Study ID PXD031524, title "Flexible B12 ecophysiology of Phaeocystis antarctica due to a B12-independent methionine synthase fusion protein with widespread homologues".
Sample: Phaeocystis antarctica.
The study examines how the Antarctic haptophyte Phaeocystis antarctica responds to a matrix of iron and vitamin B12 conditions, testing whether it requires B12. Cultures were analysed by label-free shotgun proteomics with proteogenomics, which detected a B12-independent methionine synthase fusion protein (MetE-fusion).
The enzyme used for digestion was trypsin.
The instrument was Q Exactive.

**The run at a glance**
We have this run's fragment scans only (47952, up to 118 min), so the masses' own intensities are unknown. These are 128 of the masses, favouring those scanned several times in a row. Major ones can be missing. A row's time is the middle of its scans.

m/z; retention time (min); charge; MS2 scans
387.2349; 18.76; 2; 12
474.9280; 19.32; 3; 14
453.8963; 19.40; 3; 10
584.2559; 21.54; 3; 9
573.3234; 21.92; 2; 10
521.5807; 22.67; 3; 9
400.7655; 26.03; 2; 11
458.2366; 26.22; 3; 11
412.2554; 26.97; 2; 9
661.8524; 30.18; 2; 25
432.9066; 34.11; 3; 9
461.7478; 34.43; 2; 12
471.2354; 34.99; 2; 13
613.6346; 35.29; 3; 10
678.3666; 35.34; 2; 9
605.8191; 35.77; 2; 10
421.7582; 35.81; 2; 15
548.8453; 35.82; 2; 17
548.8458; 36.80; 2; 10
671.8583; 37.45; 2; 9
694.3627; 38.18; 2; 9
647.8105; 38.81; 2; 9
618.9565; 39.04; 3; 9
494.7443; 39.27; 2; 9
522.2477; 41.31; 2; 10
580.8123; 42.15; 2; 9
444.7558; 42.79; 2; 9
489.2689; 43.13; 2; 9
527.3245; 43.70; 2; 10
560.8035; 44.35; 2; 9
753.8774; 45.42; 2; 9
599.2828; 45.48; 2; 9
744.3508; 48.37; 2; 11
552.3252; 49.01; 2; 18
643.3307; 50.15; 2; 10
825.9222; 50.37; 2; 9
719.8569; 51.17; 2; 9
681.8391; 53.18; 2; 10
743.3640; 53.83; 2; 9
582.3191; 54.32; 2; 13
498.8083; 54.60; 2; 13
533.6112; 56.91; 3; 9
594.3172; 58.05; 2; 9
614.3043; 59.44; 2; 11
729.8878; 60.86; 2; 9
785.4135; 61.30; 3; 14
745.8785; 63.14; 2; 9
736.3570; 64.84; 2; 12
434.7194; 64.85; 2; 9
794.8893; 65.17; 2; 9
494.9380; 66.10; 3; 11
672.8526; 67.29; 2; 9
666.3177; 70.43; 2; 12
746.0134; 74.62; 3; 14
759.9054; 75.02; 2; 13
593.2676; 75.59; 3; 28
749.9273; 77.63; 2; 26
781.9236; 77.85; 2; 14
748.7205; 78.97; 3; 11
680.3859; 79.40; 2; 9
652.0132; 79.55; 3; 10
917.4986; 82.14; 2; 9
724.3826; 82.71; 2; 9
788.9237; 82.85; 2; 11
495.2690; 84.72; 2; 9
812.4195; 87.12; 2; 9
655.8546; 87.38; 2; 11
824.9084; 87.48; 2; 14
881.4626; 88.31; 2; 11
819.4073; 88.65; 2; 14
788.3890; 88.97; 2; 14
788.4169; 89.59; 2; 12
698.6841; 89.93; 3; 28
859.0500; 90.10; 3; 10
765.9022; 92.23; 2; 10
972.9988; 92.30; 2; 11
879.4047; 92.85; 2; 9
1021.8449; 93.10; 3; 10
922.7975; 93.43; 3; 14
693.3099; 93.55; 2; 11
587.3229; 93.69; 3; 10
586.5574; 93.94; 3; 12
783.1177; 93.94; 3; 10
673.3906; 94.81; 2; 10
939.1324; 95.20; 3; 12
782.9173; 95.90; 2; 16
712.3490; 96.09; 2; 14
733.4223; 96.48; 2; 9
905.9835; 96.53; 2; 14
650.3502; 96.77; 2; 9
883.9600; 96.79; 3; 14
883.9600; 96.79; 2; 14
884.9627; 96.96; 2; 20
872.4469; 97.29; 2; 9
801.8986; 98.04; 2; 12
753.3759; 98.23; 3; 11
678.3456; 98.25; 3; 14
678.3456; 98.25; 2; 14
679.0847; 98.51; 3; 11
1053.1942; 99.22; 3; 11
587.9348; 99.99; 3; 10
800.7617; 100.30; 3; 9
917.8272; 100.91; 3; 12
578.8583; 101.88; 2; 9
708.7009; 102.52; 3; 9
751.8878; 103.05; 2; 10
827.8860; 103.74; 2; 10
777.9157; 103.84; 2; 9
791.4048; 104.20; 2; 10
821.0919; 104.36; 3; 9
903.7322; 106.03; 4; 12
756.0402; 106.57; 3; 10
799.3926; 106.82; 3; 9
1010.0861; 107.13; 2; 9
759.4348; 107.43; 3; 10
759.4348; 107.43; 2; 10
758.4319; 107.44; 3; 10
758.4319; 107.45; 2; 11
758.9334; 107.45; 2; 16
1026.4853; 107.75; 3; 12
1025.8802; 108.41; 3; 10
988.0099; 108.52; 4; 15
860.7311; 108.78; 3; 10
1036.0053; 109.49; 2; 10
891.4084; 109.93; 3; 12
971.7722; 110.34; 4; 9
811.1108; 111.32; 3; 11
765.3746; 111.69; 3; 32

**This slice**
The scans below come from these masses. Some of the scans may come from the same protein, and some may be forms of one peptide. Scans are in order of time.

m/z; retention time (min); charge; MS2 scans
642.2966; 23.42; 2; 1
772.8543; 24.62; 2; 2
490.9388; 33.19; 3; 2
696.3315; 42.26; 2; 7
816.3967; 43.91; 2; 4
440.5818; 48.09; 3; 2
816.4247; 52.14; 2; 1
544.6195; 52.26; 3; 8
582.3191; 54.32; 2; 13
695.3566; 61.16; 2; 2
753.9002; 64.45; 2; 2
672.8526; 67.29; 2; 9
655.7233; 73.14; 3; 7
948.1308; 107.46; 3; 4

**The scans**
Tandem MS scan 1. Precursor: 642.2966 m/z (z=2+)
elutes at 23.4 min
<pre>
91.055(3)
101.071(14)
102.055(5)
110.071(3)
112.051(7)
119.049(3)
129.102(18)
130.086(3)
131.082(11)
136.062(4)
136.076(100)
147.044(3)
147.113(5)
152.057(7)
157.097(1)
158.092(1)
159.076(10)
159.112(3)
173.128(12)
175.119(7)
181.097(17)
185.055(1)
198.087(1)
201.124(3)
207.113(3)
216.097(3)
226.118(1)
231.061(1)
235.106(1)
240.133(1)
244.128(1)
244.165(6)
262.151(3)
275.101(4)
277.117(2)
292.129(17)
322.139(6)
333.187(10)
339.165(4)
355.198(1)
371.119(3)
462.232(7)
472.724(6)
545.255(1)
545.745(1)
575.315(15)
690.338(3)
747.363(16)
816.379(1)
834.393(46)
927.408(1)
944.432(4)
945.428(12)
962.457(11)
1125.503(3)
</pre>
Suggested sequence: SAYQSGDIEASR
Estimated probability: 99%
Peak labels: 101.071 = imm(Q) | 102.055 = imm(E) | 131.082 = a2 | 136.076 = imm(Y) | 158.092 = y1-NH3 | 159.076 = b2 | 175.119 = y1 | 198.087 = QS-H2O internal | 207.113 = AY-CO internal | 216.097 = QS internal | 235.106 = AY internal | 262.151 = y2 | 292.129 = YQ internal | 322.139 = b3 | 333.187 = y3 | 462.232 = y4 | 472.724 = y9-H2O²⁺ | 575.315 = y5 | 690.338 = y6 | 747.363 = y7 | 816.379 = y8-H2O | 834.393 = y8 | 944.432 = y9-H2O | 945.428 = y9-NH3 | 962.457 = y9 | 1125.503 = y10

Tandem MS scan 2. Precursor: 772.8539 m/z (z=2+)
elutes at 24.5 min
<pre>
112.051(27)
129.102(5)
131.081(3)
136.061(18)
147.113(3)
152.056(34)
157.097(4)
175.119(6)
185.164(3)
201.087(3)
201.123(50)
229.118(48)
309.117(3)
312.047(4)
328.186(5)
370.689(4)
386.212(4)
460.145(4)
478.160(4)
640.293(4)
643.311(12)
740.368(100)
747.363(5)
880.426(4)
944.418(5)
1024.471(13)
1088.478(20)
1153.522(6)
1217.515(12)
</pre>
Suggested sequence: DIVEGSGM(ox)PP(ox)SGPGGR
Estimated probability: 40%
Competing matches: DIVEGSGM(ox)PPSGP(ox)GGR, probability 30%
Peak labels, taking the likeliest candidate: 175.119 = y1 | 201.087 = P(ox)S internal | 201.123 = a2 | 229.118 = b2 | 328.186 = b3 | 370.689 = y8²⁺ | 386.212 = y4 | 640.293 = b7-H2O | 643.311 = y7 | 740.368 = y8 | 880.426 = y10-CH4SO | 944.418 = y10 | 1088.478 = y12 | 1153.522 = y13-CH4SO | 1217.515 = y13

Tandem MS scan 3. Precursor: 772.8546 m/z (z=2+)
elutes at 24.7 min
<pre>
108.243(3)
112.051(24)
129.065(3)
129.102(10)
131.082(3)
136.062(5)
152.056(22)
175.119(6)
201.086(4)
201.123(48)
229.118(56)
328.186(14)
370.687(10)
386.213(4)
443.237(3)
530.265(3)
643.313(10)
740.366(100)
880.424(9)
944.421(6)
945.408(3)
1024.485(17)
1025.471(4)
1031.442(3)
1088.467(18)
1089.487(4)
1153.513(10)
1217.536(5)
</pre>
Suggested sequence: DIVEGSGM(ox)PP(ox)SGPGGR
Estimated probability: 70%
Peak labels: 175.119 = y1 | 201.086 = P(ox)S internal | 201.123 = a2 | 229.118 = b2 | 328.186 = b3 | 370.687 = y8²⁺ | 386.213 = y4 | 443.237 = y5 | 530.265 = y6 | 643.313 = y7 | 740.366 = y8 | 880.424 = y10-CH4SO | 944.421 = y10 | 1088.467 = y12 | 1153.513 = y13-CH4SO

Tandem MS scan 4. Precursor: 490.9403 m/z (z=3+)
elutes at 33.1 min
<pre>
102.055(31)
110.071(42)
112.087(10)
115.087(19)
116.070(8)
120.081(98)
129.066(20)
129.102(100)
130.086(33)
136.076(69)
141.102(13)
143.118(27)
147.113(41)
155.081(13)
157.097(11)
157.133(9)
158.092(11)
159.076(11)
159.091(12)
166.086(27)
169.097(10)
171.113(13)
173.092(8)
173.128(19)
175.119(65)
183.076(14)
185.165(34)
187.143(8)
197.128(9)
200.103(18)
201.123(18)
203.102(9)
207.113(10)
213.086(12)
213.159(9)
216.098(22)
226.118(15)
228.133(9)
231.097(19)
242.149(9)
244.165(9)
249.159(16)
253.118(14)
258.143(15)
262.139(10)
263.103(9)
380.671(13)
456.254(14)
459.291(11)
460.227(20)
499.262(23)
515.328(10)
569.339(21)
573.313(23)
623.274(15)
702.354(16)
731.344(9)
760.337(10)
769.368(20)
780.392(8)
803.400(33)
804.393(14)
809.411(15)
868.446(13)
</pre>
Suggested sequence: KQAQLVTEINNGR
Estimated probability: 99%
Peak labels: 102.055 = imm(E) | 112.087 = imm(R-NH3) | 120.081 = b2-H2O²⁺ | 158.092 = y1-NH3 | 175.119 = y1 | 456.254 = b4 | 460.227 = y4 | 569.339 = b5 | 573.313 = y5 | 702.354 = y6 | 803.400 = y7

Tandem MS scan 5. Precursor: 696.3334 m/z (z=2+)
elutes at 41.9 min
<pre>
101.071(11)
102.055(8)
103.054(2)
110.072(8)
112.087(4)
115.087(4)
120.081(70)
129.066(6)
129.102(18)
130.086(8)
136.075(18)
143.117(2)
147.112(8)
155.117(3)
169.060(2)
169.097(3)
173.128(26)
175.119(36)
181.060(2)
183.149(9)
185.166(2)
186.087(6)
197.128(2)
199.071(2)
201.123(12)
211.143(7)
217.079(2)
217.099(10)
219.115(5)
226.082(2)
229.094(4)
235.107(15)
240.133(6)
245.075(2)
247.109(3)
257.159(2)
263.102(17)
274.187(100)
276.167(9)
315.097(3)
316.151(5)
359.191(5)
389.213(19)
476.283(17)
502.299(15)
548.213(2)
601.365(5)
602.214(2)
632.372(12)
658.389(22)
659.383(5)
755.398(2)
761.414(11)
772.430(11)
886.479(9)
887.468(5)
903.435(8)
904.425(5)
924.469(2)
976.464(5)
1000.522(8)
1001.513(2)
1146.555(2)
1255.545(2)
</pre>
Suggested sequence: FDENNNGVIDVR
Estimated probability: 99%
Peak labels: 102.055 = imm(E) | 112.087 = imm(R-NH3) | 120.081 = imm(F) | 175.119 = y1 | 229.094 = NN internal | 235.107 = a2 | 245.075 = DE internal | 257.159 = y2-NH3 | 263.102 = b2 | 274.187 = y2 | 389.213 = y3 | 502.299 = y4 | 601.365 = y5 | 602.214 = b5-H2O | 658.389 = y6 | 755.398 = y7-NH3 | 772.430 = y7 | 886.479 = y8 | 1000.522 = y9

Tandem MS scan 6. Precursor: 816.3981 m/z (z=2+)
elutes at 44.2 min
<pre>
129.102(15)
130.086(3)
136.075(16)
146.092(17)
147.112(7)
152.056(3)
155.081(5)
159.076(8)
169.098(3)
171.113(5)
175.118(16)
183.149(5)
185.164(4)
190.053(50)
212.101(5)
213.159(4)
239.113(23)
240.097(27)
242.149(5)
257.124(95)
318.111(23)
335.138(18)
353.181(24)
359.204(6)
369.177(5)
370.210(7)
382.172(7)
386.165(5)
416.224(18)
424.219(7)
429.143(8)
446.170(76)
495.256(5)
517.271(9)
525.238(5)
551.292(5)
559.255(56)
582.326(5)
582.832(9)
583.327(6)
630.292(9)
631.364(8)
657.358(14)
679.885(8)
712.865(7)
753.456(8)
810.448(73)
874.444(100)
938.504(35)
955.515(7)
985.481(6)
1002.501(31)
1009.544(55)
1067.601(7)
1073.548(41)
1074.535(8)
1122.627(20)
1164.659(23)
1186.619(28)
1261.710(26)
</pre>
Suggested sequence: (ac)-M(ox)QQLAQPLM(ox)TGPSR
Estimated probability: 99%
Peak labels: 155.081 = GP internal | 159.076 = TG internal | 175.118 = y1 | 190.053 = b1 | 242.149 = QL internal | 257.124 = QQ internal | 318.111 = b2 | 359.204 = y3 | 370.210 = QQL internal | 382.172 = b3-CH4SO | 416.224 = y4 | 429.143 = b3-NH3 | 446.170 = b3 | 495.256 = b4-CH4SO | 517.271 = y5 | 559.255 = b4 | 630.292 = b5 | 712.865 = y13-H2O²⁺ | 810.448 = y8-CH4SO | 874.444 = y8 | 938.504 = y9-CH4SO | 985.481 = y9-NH3 | 1002.501 = y9 | 1009.544 = y10-CH4SO | 1073.548 = y10 | 1122.627 = y11-CH4SO | 1186.619 = y11

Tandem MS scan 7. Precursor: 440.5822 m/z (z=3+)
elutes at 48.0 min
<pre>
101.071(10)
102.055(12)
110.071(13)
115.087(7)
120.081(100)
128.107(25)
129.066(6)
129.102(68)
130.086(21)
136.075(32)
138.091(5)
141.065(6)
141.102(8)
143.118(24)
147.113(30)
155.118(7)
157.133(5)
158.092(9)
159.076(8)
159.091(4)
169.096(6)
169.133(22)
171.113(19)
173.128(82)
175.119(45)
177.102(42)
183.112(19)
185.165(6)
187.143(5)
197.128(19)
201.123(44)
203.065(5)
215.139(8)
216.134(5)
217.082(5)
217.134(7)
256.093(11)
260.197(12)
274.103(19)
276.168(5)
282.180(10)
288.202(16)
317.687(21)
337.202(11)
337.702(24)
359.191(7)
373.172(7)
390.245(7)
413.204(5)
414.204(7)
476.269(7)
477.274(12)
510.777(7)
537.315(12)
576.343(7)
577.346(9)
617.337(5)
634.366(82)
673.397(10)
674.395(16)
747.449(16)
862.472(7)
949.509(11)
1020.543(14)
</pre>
Suggested sequence: VTVASDIPFSKR
Estimated probability: 99%
Peak labels: 120.081 = imm(F) | 141.065 = AS-H2O internal | 143.118 = VA-CO internal | 158.092 = y1-NH3 | 159.076 = AS internal | 171.113 = VA internal | 173.128 = a2 | 175.119 = y1 | 183.112 = b2-H2O | 201.123 = b2 | 203.065 = SD internal | 216.134 = SK internal | 256.093 = ASD-H2O internal | 274.103 = ASD internal | 282.180 = b3-H2O | 317.687 = y5²⁺ | 359.191 = TVAS internal | 373.172 = VASD internal | 390.245 = y3 | 413.204 = SDIP internal | 510.777 = y9²⁺ | 537.315 = y4 | 617.337 = y5-NH3 | 634.366 = y5 | 747.449 = y6 | 862.472 = y7 | 949.509 = y8 | 1020.543 = y9

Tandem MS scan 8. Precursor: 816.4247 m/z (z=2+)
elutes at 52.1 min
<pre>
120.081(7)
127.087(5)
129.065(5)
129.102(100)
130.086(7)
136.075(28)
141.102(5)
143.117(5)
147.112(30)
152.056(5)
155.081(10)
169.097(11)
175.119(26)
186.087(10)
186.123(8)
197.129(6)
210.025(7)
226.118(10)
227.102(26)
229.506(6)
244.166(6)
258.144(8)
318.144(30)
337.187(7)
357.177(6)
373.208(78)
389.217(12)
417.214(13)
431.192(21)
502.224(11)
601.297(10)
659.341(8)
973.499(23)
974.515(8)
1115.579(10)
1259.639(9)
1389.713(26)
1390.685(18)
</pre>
Suggested sequence: GGKPGYVPAFDAVPEK
Estimated probability: 90%
Peak labels: 120.081 = imm(F) | 129.102 = y1-H2O | 130.086 = y1-NH3 | 136.075 = imm(Y) | 147.112 = y1 | 226.118 = b3-NH3 | 258.144 = y2-H2O | 318.144 = PGY internal | 373.208 = y3 | 417.214 = PGYV internal | 431.192 = PAFD internal | 601.297 = PAFDAV internal | 973.499 = y9 | 974.515 = b10 | 1259.639 = b13 | 1389.713 = y13

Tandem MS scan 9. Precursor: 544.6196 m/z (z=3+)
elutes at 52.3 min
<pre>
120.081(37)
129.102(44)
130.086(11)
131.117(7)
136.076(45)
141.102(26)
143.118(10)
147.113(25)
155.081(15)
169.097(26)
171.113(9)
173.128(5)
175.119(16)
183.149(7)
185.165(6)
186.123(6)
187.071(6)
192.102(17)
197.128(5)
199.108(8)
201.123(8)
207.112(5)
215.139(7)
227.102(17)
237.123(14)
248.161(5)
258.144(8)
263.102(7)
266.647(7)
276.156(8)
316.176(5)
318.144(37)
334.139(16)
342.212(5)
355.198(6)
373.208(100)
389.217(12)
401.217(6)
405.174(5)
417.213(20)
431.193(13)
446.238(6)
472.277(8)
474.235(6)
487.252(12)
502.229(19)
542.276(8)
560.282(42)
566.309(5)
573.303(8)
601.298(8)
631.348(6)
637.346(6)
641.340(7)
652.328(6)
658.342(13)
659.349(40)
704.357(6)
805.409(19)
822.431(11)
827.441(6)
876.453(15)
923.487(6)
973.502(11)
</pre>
The same neutral mass as scan 8, in a different charge state and at about the same time. Shared peaks include that scan's y1, y3 and y9.
Suggested sequence: GGKPGYVPAFDAVPEK
Estimated probability: 99%
Peak labels: 120.081 = imm(F) | 129.102 = y1-H2O | 130.086 = y1-NH3 | 136.076 = imm(Y) | 141.102 = PA-CO internal | 143.118 = AV-CO internal | 147.113 = y1 | 155.081 = PG internal | 169.097 = PA internal | 171.113 = AV internal | 186.123 = GK internal | 187.071 = DA internal | 197.128 = VP internal | 199.108 = PE-CO internal | 227.102 = PE internal | 258.144 = y2-H2O | 263.102 = FD internal | 276.156 = y2 | 318.144 = PGY internal | 334.139 = AFD internal | 355.198 = y3-H2O | 373.208 = y3 | 405.174 = AFDA internal | 417.213 = PGYV internal | 431.193 = PAFD internal | 446.238 = KPGY internal | 472.277 = y4 | 487.252 = y9²⁺ | 502.229 = PAFDA internal | 542.276 = b6-H2O | 560.282 = b6 | 601.298 = PAFDAV internal | 641.340 = b7-H2O | 658.342 = y6 | 659.349 = b7 | 805.409 = y7 | 827.441 = b9 | 876.453 = y8 | 973.502 = y9

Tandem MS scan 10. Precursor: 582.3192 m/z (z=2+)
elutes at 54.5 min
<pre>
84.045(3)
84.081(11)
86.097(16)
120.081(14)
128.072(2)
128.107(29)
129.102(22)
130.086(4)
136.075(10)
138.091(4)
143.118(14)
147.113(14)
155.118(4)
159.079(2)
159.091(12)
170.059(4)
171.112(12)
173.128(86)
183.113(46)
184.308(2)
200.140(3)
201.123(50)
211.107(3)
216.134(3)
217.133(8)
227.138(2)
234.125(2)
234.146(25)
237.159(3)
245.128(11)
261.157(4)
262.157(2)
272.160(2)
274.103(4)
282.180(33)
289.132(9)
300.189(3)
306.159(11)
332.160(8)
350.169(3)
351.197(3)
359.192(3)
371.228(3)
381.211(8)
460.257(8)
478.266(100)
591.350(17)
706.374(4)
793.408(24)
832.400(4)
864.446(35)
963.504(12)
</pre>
Against scan 7, this peptide measures about 156.10 Da lighter. The peaks in common include scan 7's b2. Shifted by that mass: scan 7's y3 to 234.146 (y2 here), y4 to 381.211 (y3 here), y5 to 478.266 (y4 here), y6 to 591.350 (y5 here), y7 to 706.374 (y6 here).
Suggested sequence: VTVASDIPFSK
Estimated probability: 99%
Peak labels: 84.081 = imm(K-NH3) | 86.097 = imm(L/I) | 120.081 = imm(F) | 129.102 = y1-H2O | 130.086 = y1-NH3 | 143.118 = VA-CO internal | 147.113 = y1 | 171.112 = VA internal | 173.128 = a2 | 183.113 = b2-H2O | 201.123 = b2 | 216.134 = y2-H2O | 217.133 = PF-CO internal | 234.146 = y2 | 245.128 = PF internal | 272.160 = TVA internal | 274.103 = ASD internal | 282.180 = b3-H2O | 300.189 = b3 | 332.160 = PFS internal | 359.192 = TVAS internal | 371.228 = b4 | 381.211 = y3 | 460.257 = y4-H2O | 478.266 = y4 | 591.350 = y5 | 706.374 = y6 | 793.408 = y7 | 864.446 = y8 | 963.504 = y9

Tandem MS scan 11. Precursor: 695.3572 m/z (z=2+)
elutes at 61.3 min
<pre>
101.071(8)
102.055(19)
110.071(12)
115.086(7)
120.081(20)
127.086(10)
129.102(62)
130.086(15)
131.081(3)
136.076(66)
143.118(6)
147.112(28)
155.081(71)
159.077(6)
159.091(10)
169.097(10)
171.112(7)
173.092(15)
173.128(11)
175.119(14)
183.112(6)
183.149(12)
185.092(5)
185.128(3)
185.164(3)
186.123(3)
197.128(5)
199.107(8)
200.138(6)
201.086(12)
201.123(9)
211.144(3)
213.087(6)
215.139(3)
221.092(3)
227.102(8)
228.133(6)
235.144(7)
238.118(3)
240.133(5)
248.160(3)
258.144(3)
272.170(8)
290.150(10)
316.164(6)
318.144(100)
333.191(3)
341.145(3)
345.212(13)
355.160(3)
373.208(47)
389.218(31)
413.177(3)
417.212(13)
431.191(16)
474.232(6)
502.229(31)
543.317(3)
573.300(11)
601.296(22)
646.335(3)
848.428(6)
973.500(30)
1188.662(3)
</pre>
Compared with scan 8, the neutral mass is about 242.13 Da lighter. Shared peaks include scan 8's y1, y3 and y9.
Suggested sequence: PGYVPAFDAVPEK
Estimated probability: 99%
Peak labels: 102.055 = imm(E) | 120.081 = imm(F) | 127.086 = a2 | 129.102 = y1-H2O | 130.086 = y1-NH3 | 136.076 = imm(Y) | 143.118 = AV-CO internal | 147.112 = y1 | 155.081 = b2 | 169.097 = PA internal | 171.112 = AV internal | 197.128 = VP internal | 199.107 = PE-CO internal | 221.092 = GY internal | 227.102 = PE internal | 258.144 = y2-H2O | 290.150 = a3 | 316.164 = PAF internal | 318.144 = b3 | 373.208 = y3 | 389.218 = a4 | 417.212 = b4 | 431.191 = PAFD internal | 502.229 = PAFDA internal | 543.317 = y5 | 601.296 = PAFDAV internal | 973.500 = y9

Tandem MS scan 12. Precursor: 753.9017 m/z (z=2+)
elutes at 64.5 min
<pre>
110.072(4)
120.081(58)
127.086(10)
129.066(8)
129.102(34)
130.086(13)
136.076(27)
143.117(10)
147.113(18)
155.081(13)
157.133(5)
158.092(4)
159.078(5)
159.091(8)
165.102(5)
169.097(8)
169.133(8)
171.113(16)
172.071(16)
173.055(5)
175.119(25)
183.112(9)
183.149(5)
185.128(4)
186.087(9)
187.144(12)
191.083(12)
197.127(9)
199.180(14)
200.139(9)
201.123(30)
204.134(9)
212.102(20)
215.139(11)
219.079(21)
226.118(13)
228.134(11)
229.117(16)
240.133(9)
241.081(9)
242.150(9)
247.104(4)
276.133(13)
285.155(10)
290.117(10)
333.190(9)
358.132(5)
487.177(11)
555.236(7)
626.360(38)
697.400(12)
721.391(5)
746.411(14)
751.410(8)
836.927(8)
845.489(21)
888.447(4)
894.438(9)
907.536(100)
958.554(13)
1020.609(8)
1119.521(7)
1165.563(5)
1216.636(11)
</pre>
Suggested sequence: DGGQELPIAPPGLSR
Estimated probability: 99%
Peak labels: 158.092 = y1-NH3 | 173.055 = b2 | 175.119 = y1 | 358.132 = b4 | 487.177 = b5 | 626.360 = y6 | 697.400 = y7 | 907.536 = y9 | 1020.609 = y10

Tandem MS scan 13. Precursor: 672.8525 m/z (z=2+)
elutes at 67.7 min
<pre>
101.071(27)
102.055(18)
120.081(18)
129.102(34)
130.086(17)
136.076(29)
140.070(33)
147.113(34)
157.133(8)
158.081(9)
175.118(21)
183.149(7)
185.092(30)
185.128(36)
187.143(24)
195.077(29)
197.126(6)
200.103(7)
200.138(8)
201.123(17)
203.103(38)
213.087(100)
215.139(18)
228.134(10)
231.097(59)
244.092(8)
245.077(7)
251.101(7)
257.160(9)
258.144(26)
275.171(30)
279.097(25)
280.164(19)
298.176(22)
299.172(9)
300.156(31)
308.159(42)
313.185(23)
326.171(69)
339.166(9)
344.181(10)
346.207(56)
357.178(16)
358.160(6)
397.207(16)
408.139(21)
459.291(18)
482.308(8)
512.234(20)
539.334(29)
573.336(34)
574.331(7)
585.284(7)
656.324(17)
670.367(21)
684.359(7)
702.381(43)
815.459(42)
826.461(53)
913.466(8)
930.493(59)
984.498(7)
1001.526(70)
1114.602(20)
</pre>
Suggested sequence: ETIADLENLAQK
Estimated probability: 99%
Peak labels: 101.071 = imm(Q) | 102.055 = a1 | 129.102 = y1-H2O | 130.086 = y1-NH3 | 147.113 = y1 | 157.133 = IA-CO internal | 185.128 = IA internal | 187.143 = TI-CO internal | 197.126 = TI-H2O internal | 200.103 = AQ internal | 200.138 = NL-CO internal | 203.103 = a2 | 213.087 = b2-H2O | 215.139 = TI internal | 228.134 = NL internal | 231.097 = b2 | 244.092 = EN internal | 257.160 = y2-H2O | 258.144 = y2-NH3 | 275.171 = y2 | 299.172 = NLA internal | 300.156 = IAD internal | 313.185 = LAQ internal | 326.171 = b3-H2O | 339.166 = LEN-H2O internal | 344.181 = b3 | 346.207 = y3 | 357.178 = LEN internal | 358.160 = DLE internal | 397.207 = b4-H2O | 459.291 = y4 | 512.234 = b5-H2O | 573.336 = y5 | 684.359 = y6-H2O | 702.381 = y6 | 815.459 = y7 | 913.466 = y8-NH3 | 930.493 = y8 | 984.498 = y9-NH3 | 1001.526 = y9 | 1114.602 = y10

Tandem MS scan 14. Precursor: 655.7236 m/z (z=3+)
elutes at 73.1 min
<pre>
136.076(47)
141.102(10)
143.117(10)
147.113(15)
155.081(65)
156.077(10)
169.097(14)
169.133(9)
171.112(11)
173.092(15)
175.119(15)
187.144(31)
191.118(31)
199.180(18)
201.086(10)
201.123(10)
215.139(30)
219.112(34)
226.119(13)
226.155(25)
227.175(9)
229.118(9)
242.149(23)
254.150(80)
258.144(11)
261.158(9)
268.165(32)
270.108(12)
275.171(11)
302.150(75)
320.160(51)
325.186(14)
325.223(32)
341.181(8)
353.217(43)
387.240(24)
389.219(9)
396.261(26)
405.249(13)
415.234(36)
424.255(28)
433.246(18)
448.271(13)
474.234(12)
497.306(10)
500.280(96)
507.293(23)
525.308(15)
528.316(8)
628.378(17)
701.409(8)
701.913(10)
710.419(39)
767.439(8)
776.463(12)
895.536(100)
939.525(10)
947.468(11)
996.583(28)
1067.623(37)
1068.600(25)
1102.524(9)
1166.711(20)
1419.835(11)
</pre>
Suggested sequence: FATLIPGVVATPAVKPQQK
Estimated probability: 99%
Peak labels: 141.102 = PA-CO internal | 143.117 = VA-CO internal | 147.113 = y1 | 155.081 = PG internal | 169.097 = PA internal | 171.112 = VA internal | 173.092 = AT internal | 187.144 = TL-CO internal | 191.118 = a2 | 199.180 = LI-CO internal | 215.139 = TL internal | 219.112 = b2 | 226.119 = PQ internal | 226.155 = KP internal | 227.175 = LI internal | 254.150 = PGV internal | 258.144 = y2-NH3 | 268.165 = IPG internal | 275.171 = y2 | 302.150 = b3-H2O | 320.160 = b3 | 325.223 = VKP internal | 341.181 = ATPA internal | 353.217 = PGVV internal | 396.261 = PAVK internal | 405.249 = a4 | 415.234 = b4-H2O | 424.255 = PGVVA internal | 433.246 = b4 | 448.271 = y8²⁺ | 500.280 = y4 | 525.308 = y10-H2O²⁺ | 528.316 = b5-H2O | 628.378 = y5 | 701.409 = y14-H2O²⁺ | 701.913 = y14-H2O²⁺ iso1 | 710.419 = y14²⁺ | 895.536 = y8 | 996.583 = y9 | 1067.623 = y10 | 1419.835 = y14

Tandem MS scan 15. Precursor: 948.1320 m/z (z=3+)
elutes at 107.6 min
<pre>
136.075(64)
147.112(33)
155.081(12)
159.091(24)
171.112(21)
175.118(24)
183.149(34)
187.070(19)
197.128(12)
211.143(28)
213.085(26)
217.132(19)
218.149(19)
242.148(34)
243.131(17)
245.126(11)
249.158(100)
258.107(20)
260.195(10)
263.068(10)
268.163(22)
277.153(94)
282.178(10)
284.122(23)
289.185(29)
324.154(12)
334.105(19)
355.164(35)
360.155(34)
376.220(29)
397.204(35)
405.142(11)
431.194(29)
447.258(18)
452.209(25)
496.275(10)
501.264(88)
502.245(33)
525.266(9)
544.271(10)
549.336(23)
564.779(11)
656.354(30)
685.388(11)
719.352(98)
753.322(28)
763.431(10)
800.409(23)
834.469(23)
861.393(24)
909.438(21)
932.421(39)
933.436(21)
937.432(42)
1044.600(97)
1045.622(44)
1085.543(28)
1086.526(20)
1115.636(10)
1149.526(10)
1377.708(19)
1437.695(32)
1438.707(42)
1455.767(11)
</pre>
Suggested sequence: FPWAPFDAITATSPPEQWDALPDAAK
Estimated probability: 90%
Peak labels: 147.112 = y1 | 159.091 = imm(W) | 217.132 = a2 | 218.149 = y2 | 245.126 = b2 | 258.107 = DAA internal | 282.178 = ALP internal | 284.122 = PDA internal | 289.185 = y3 | 324.154 = PPE internal | 360.155 = PFD internal | 397.204 = DALP internal | 431.194 = APFD internal | 452.209 = PPEQ internal | 501.264 = y5 | 502.245 = b4 | 544.271 = PFDAI internal | 685.388 = y7 | 719.352 = y13²⁺ | 753.322 = PPEQWD internal | 800.409 = y8 | 861.393 = b7 | 932.421 = b8 | 1437.695 = y13 | 1438.707 = y13 iso1

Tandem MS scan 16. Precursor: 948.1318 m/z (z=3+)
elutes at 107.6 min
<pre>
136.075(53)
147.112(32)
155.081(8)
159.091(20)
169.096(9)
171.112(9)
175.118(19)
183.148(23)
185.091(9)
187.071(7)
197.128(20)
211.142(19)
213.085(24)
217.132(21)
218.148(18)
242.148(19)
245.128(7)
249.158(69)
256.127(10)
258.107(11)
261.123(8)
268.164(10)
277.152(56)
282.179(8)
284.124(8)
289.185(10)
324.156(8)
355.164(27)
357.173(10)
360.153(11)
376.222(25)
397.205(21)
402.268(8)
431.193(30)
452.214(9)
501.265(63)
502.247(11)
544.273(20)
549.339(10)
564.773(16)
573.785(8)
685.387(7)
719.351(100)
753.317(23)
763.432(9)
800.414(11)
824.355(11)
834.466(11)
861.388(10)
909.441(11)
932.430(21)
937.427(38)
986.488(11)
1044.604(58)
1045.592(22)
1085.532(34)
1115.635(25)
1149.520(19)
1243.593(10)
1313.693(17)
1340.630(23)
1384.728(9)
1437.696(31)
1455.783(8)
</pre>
Same precursor as scan 15 and at about the same time. The peaks in common include that scan's y1, y2, y3, y5, y7, y8, y13 and y13²⁺.
Suggested sequence: FPWAPFDAITATSPPEQWDALPDAAK
Estimated probability: 99%
Peak labels: 147.112 = y1 | 159.091 = imm(W) | 217.132 = a2 | 218.148 = y2 | 245.128 = b2 | 258.107 = DAA internal | 282.179 = ALP internal | 284.124 = PDA internal | 289.185 = y3 | 324.156 = PPE internal | 357.173 = ATSP internal | 360.153 = PFD internal | 397.205 = DALP internal | 431.193 = APFD internal | 452.214 = PPEQ internal | 501.265 = y5 | 502.247 = b4 | 544.273 = PFDAI internal | 685.387 = y7 | 719.351 = y13²⁺ | 753.317 = PPEQWD internal | 800.414 = y8 | 861.388 = b7 | 932.430 = b8 | 986.488 = y9 | 1243.593 = y11 | 1340.630 = y12 | 1437.696 = y13

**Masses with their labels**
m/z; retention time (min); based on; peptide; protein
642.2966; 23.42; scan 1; SAYQSGDIEASR; Vacuolar iron transporter 1.1 (A0A7S0F192)
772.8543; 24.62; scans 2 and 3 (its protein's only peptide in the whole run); DIVEGSGM(ox)PP(ox)SGPGGR (uncertain); RNA helicase (A0A7S0NDT3), if the peptide is right (rests on one peptide)
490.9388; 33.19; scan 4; KQAQLVTEINNGR; Chloroplast light harvesting protein (A0A7S0I1R4)
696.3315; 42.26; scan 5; FDENNNGVIDVR; Uncharacterized protein (A0A7S0F2C4)
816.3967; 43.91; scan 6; (ac)-M(ox)QQLAQPLM(ox)TGPSR; Vacuolar iron transporter 1.1 (A0A7S0F192)
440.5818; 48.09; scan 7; VTVASDIPFSKR; Large ribosomal subunit protein eL22 (A0A7S0E0Z6)
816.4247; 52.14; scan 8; GGKPGYVPAFDAVPEK; Chloroplast light harvesting protein (A0A7S0I1R4)
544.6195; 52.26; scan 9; GGKPGYVPAFDAVPEK; Chloroplast light harvesting protein (A0A7S0I1R4)
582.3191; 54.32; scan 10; VTVASDIPFSK; Large ribosomal subunit protein eL22 (A0A7S0E0Z6)
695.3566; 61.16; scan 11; PGYVPAFDAVPEK; Chloroplast light harvesting protein (A0A7S0I1R4)
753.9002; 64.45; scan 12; DGGQELPIAPPGLSR; Uncharacterized protein (A0A7S0F2C4)
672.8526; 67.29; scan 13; ETIADLENLAQK; Chloroplast light harvesting protein (A0A7S0I1R4)
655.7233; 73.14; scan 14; FATLIPGVVATPAVKPQQK; Uncharacterized protein (A0A7S0I1X1)
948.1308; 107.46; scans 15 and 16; FPWAPFDAITATSPPEQWDALPDAAK; Chloroplast light harvesting protein (A0A7S0I1R4)

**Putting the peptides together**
- Scans 1 and 6: 2 peptides of Vacuolar iron transporter 1.1 (PANT1444_LOCUS15233, A0A7S0F192). These scans cover residues 1-14 and 21-32 of its 289 residues.
- Scans 4, 8, 9, 11, 13, 15 and 16: 5 peptides of Chloroplast light harvesting protein (PANT1444_LOCUS19398, A0A7S0I1R4). These scans cover residues 31-42, 99-124, 151-166 and 190-202 of its 209 residues.
- Scans 5 and 12: 2 peptides of Uncharacterized protein (PANT1444_LOCUS16338, A0A7S0F2C4). These scans cover residues 38-52 and 64-75 of its 121 residues.
- Scans 7 and 10: 2 peptides of Large ribosomal subunit protein eL22 (PANT1444_LOCUS1430, A0A7S0E0Z6). These scans cover residues 66-77 of its 123 residues.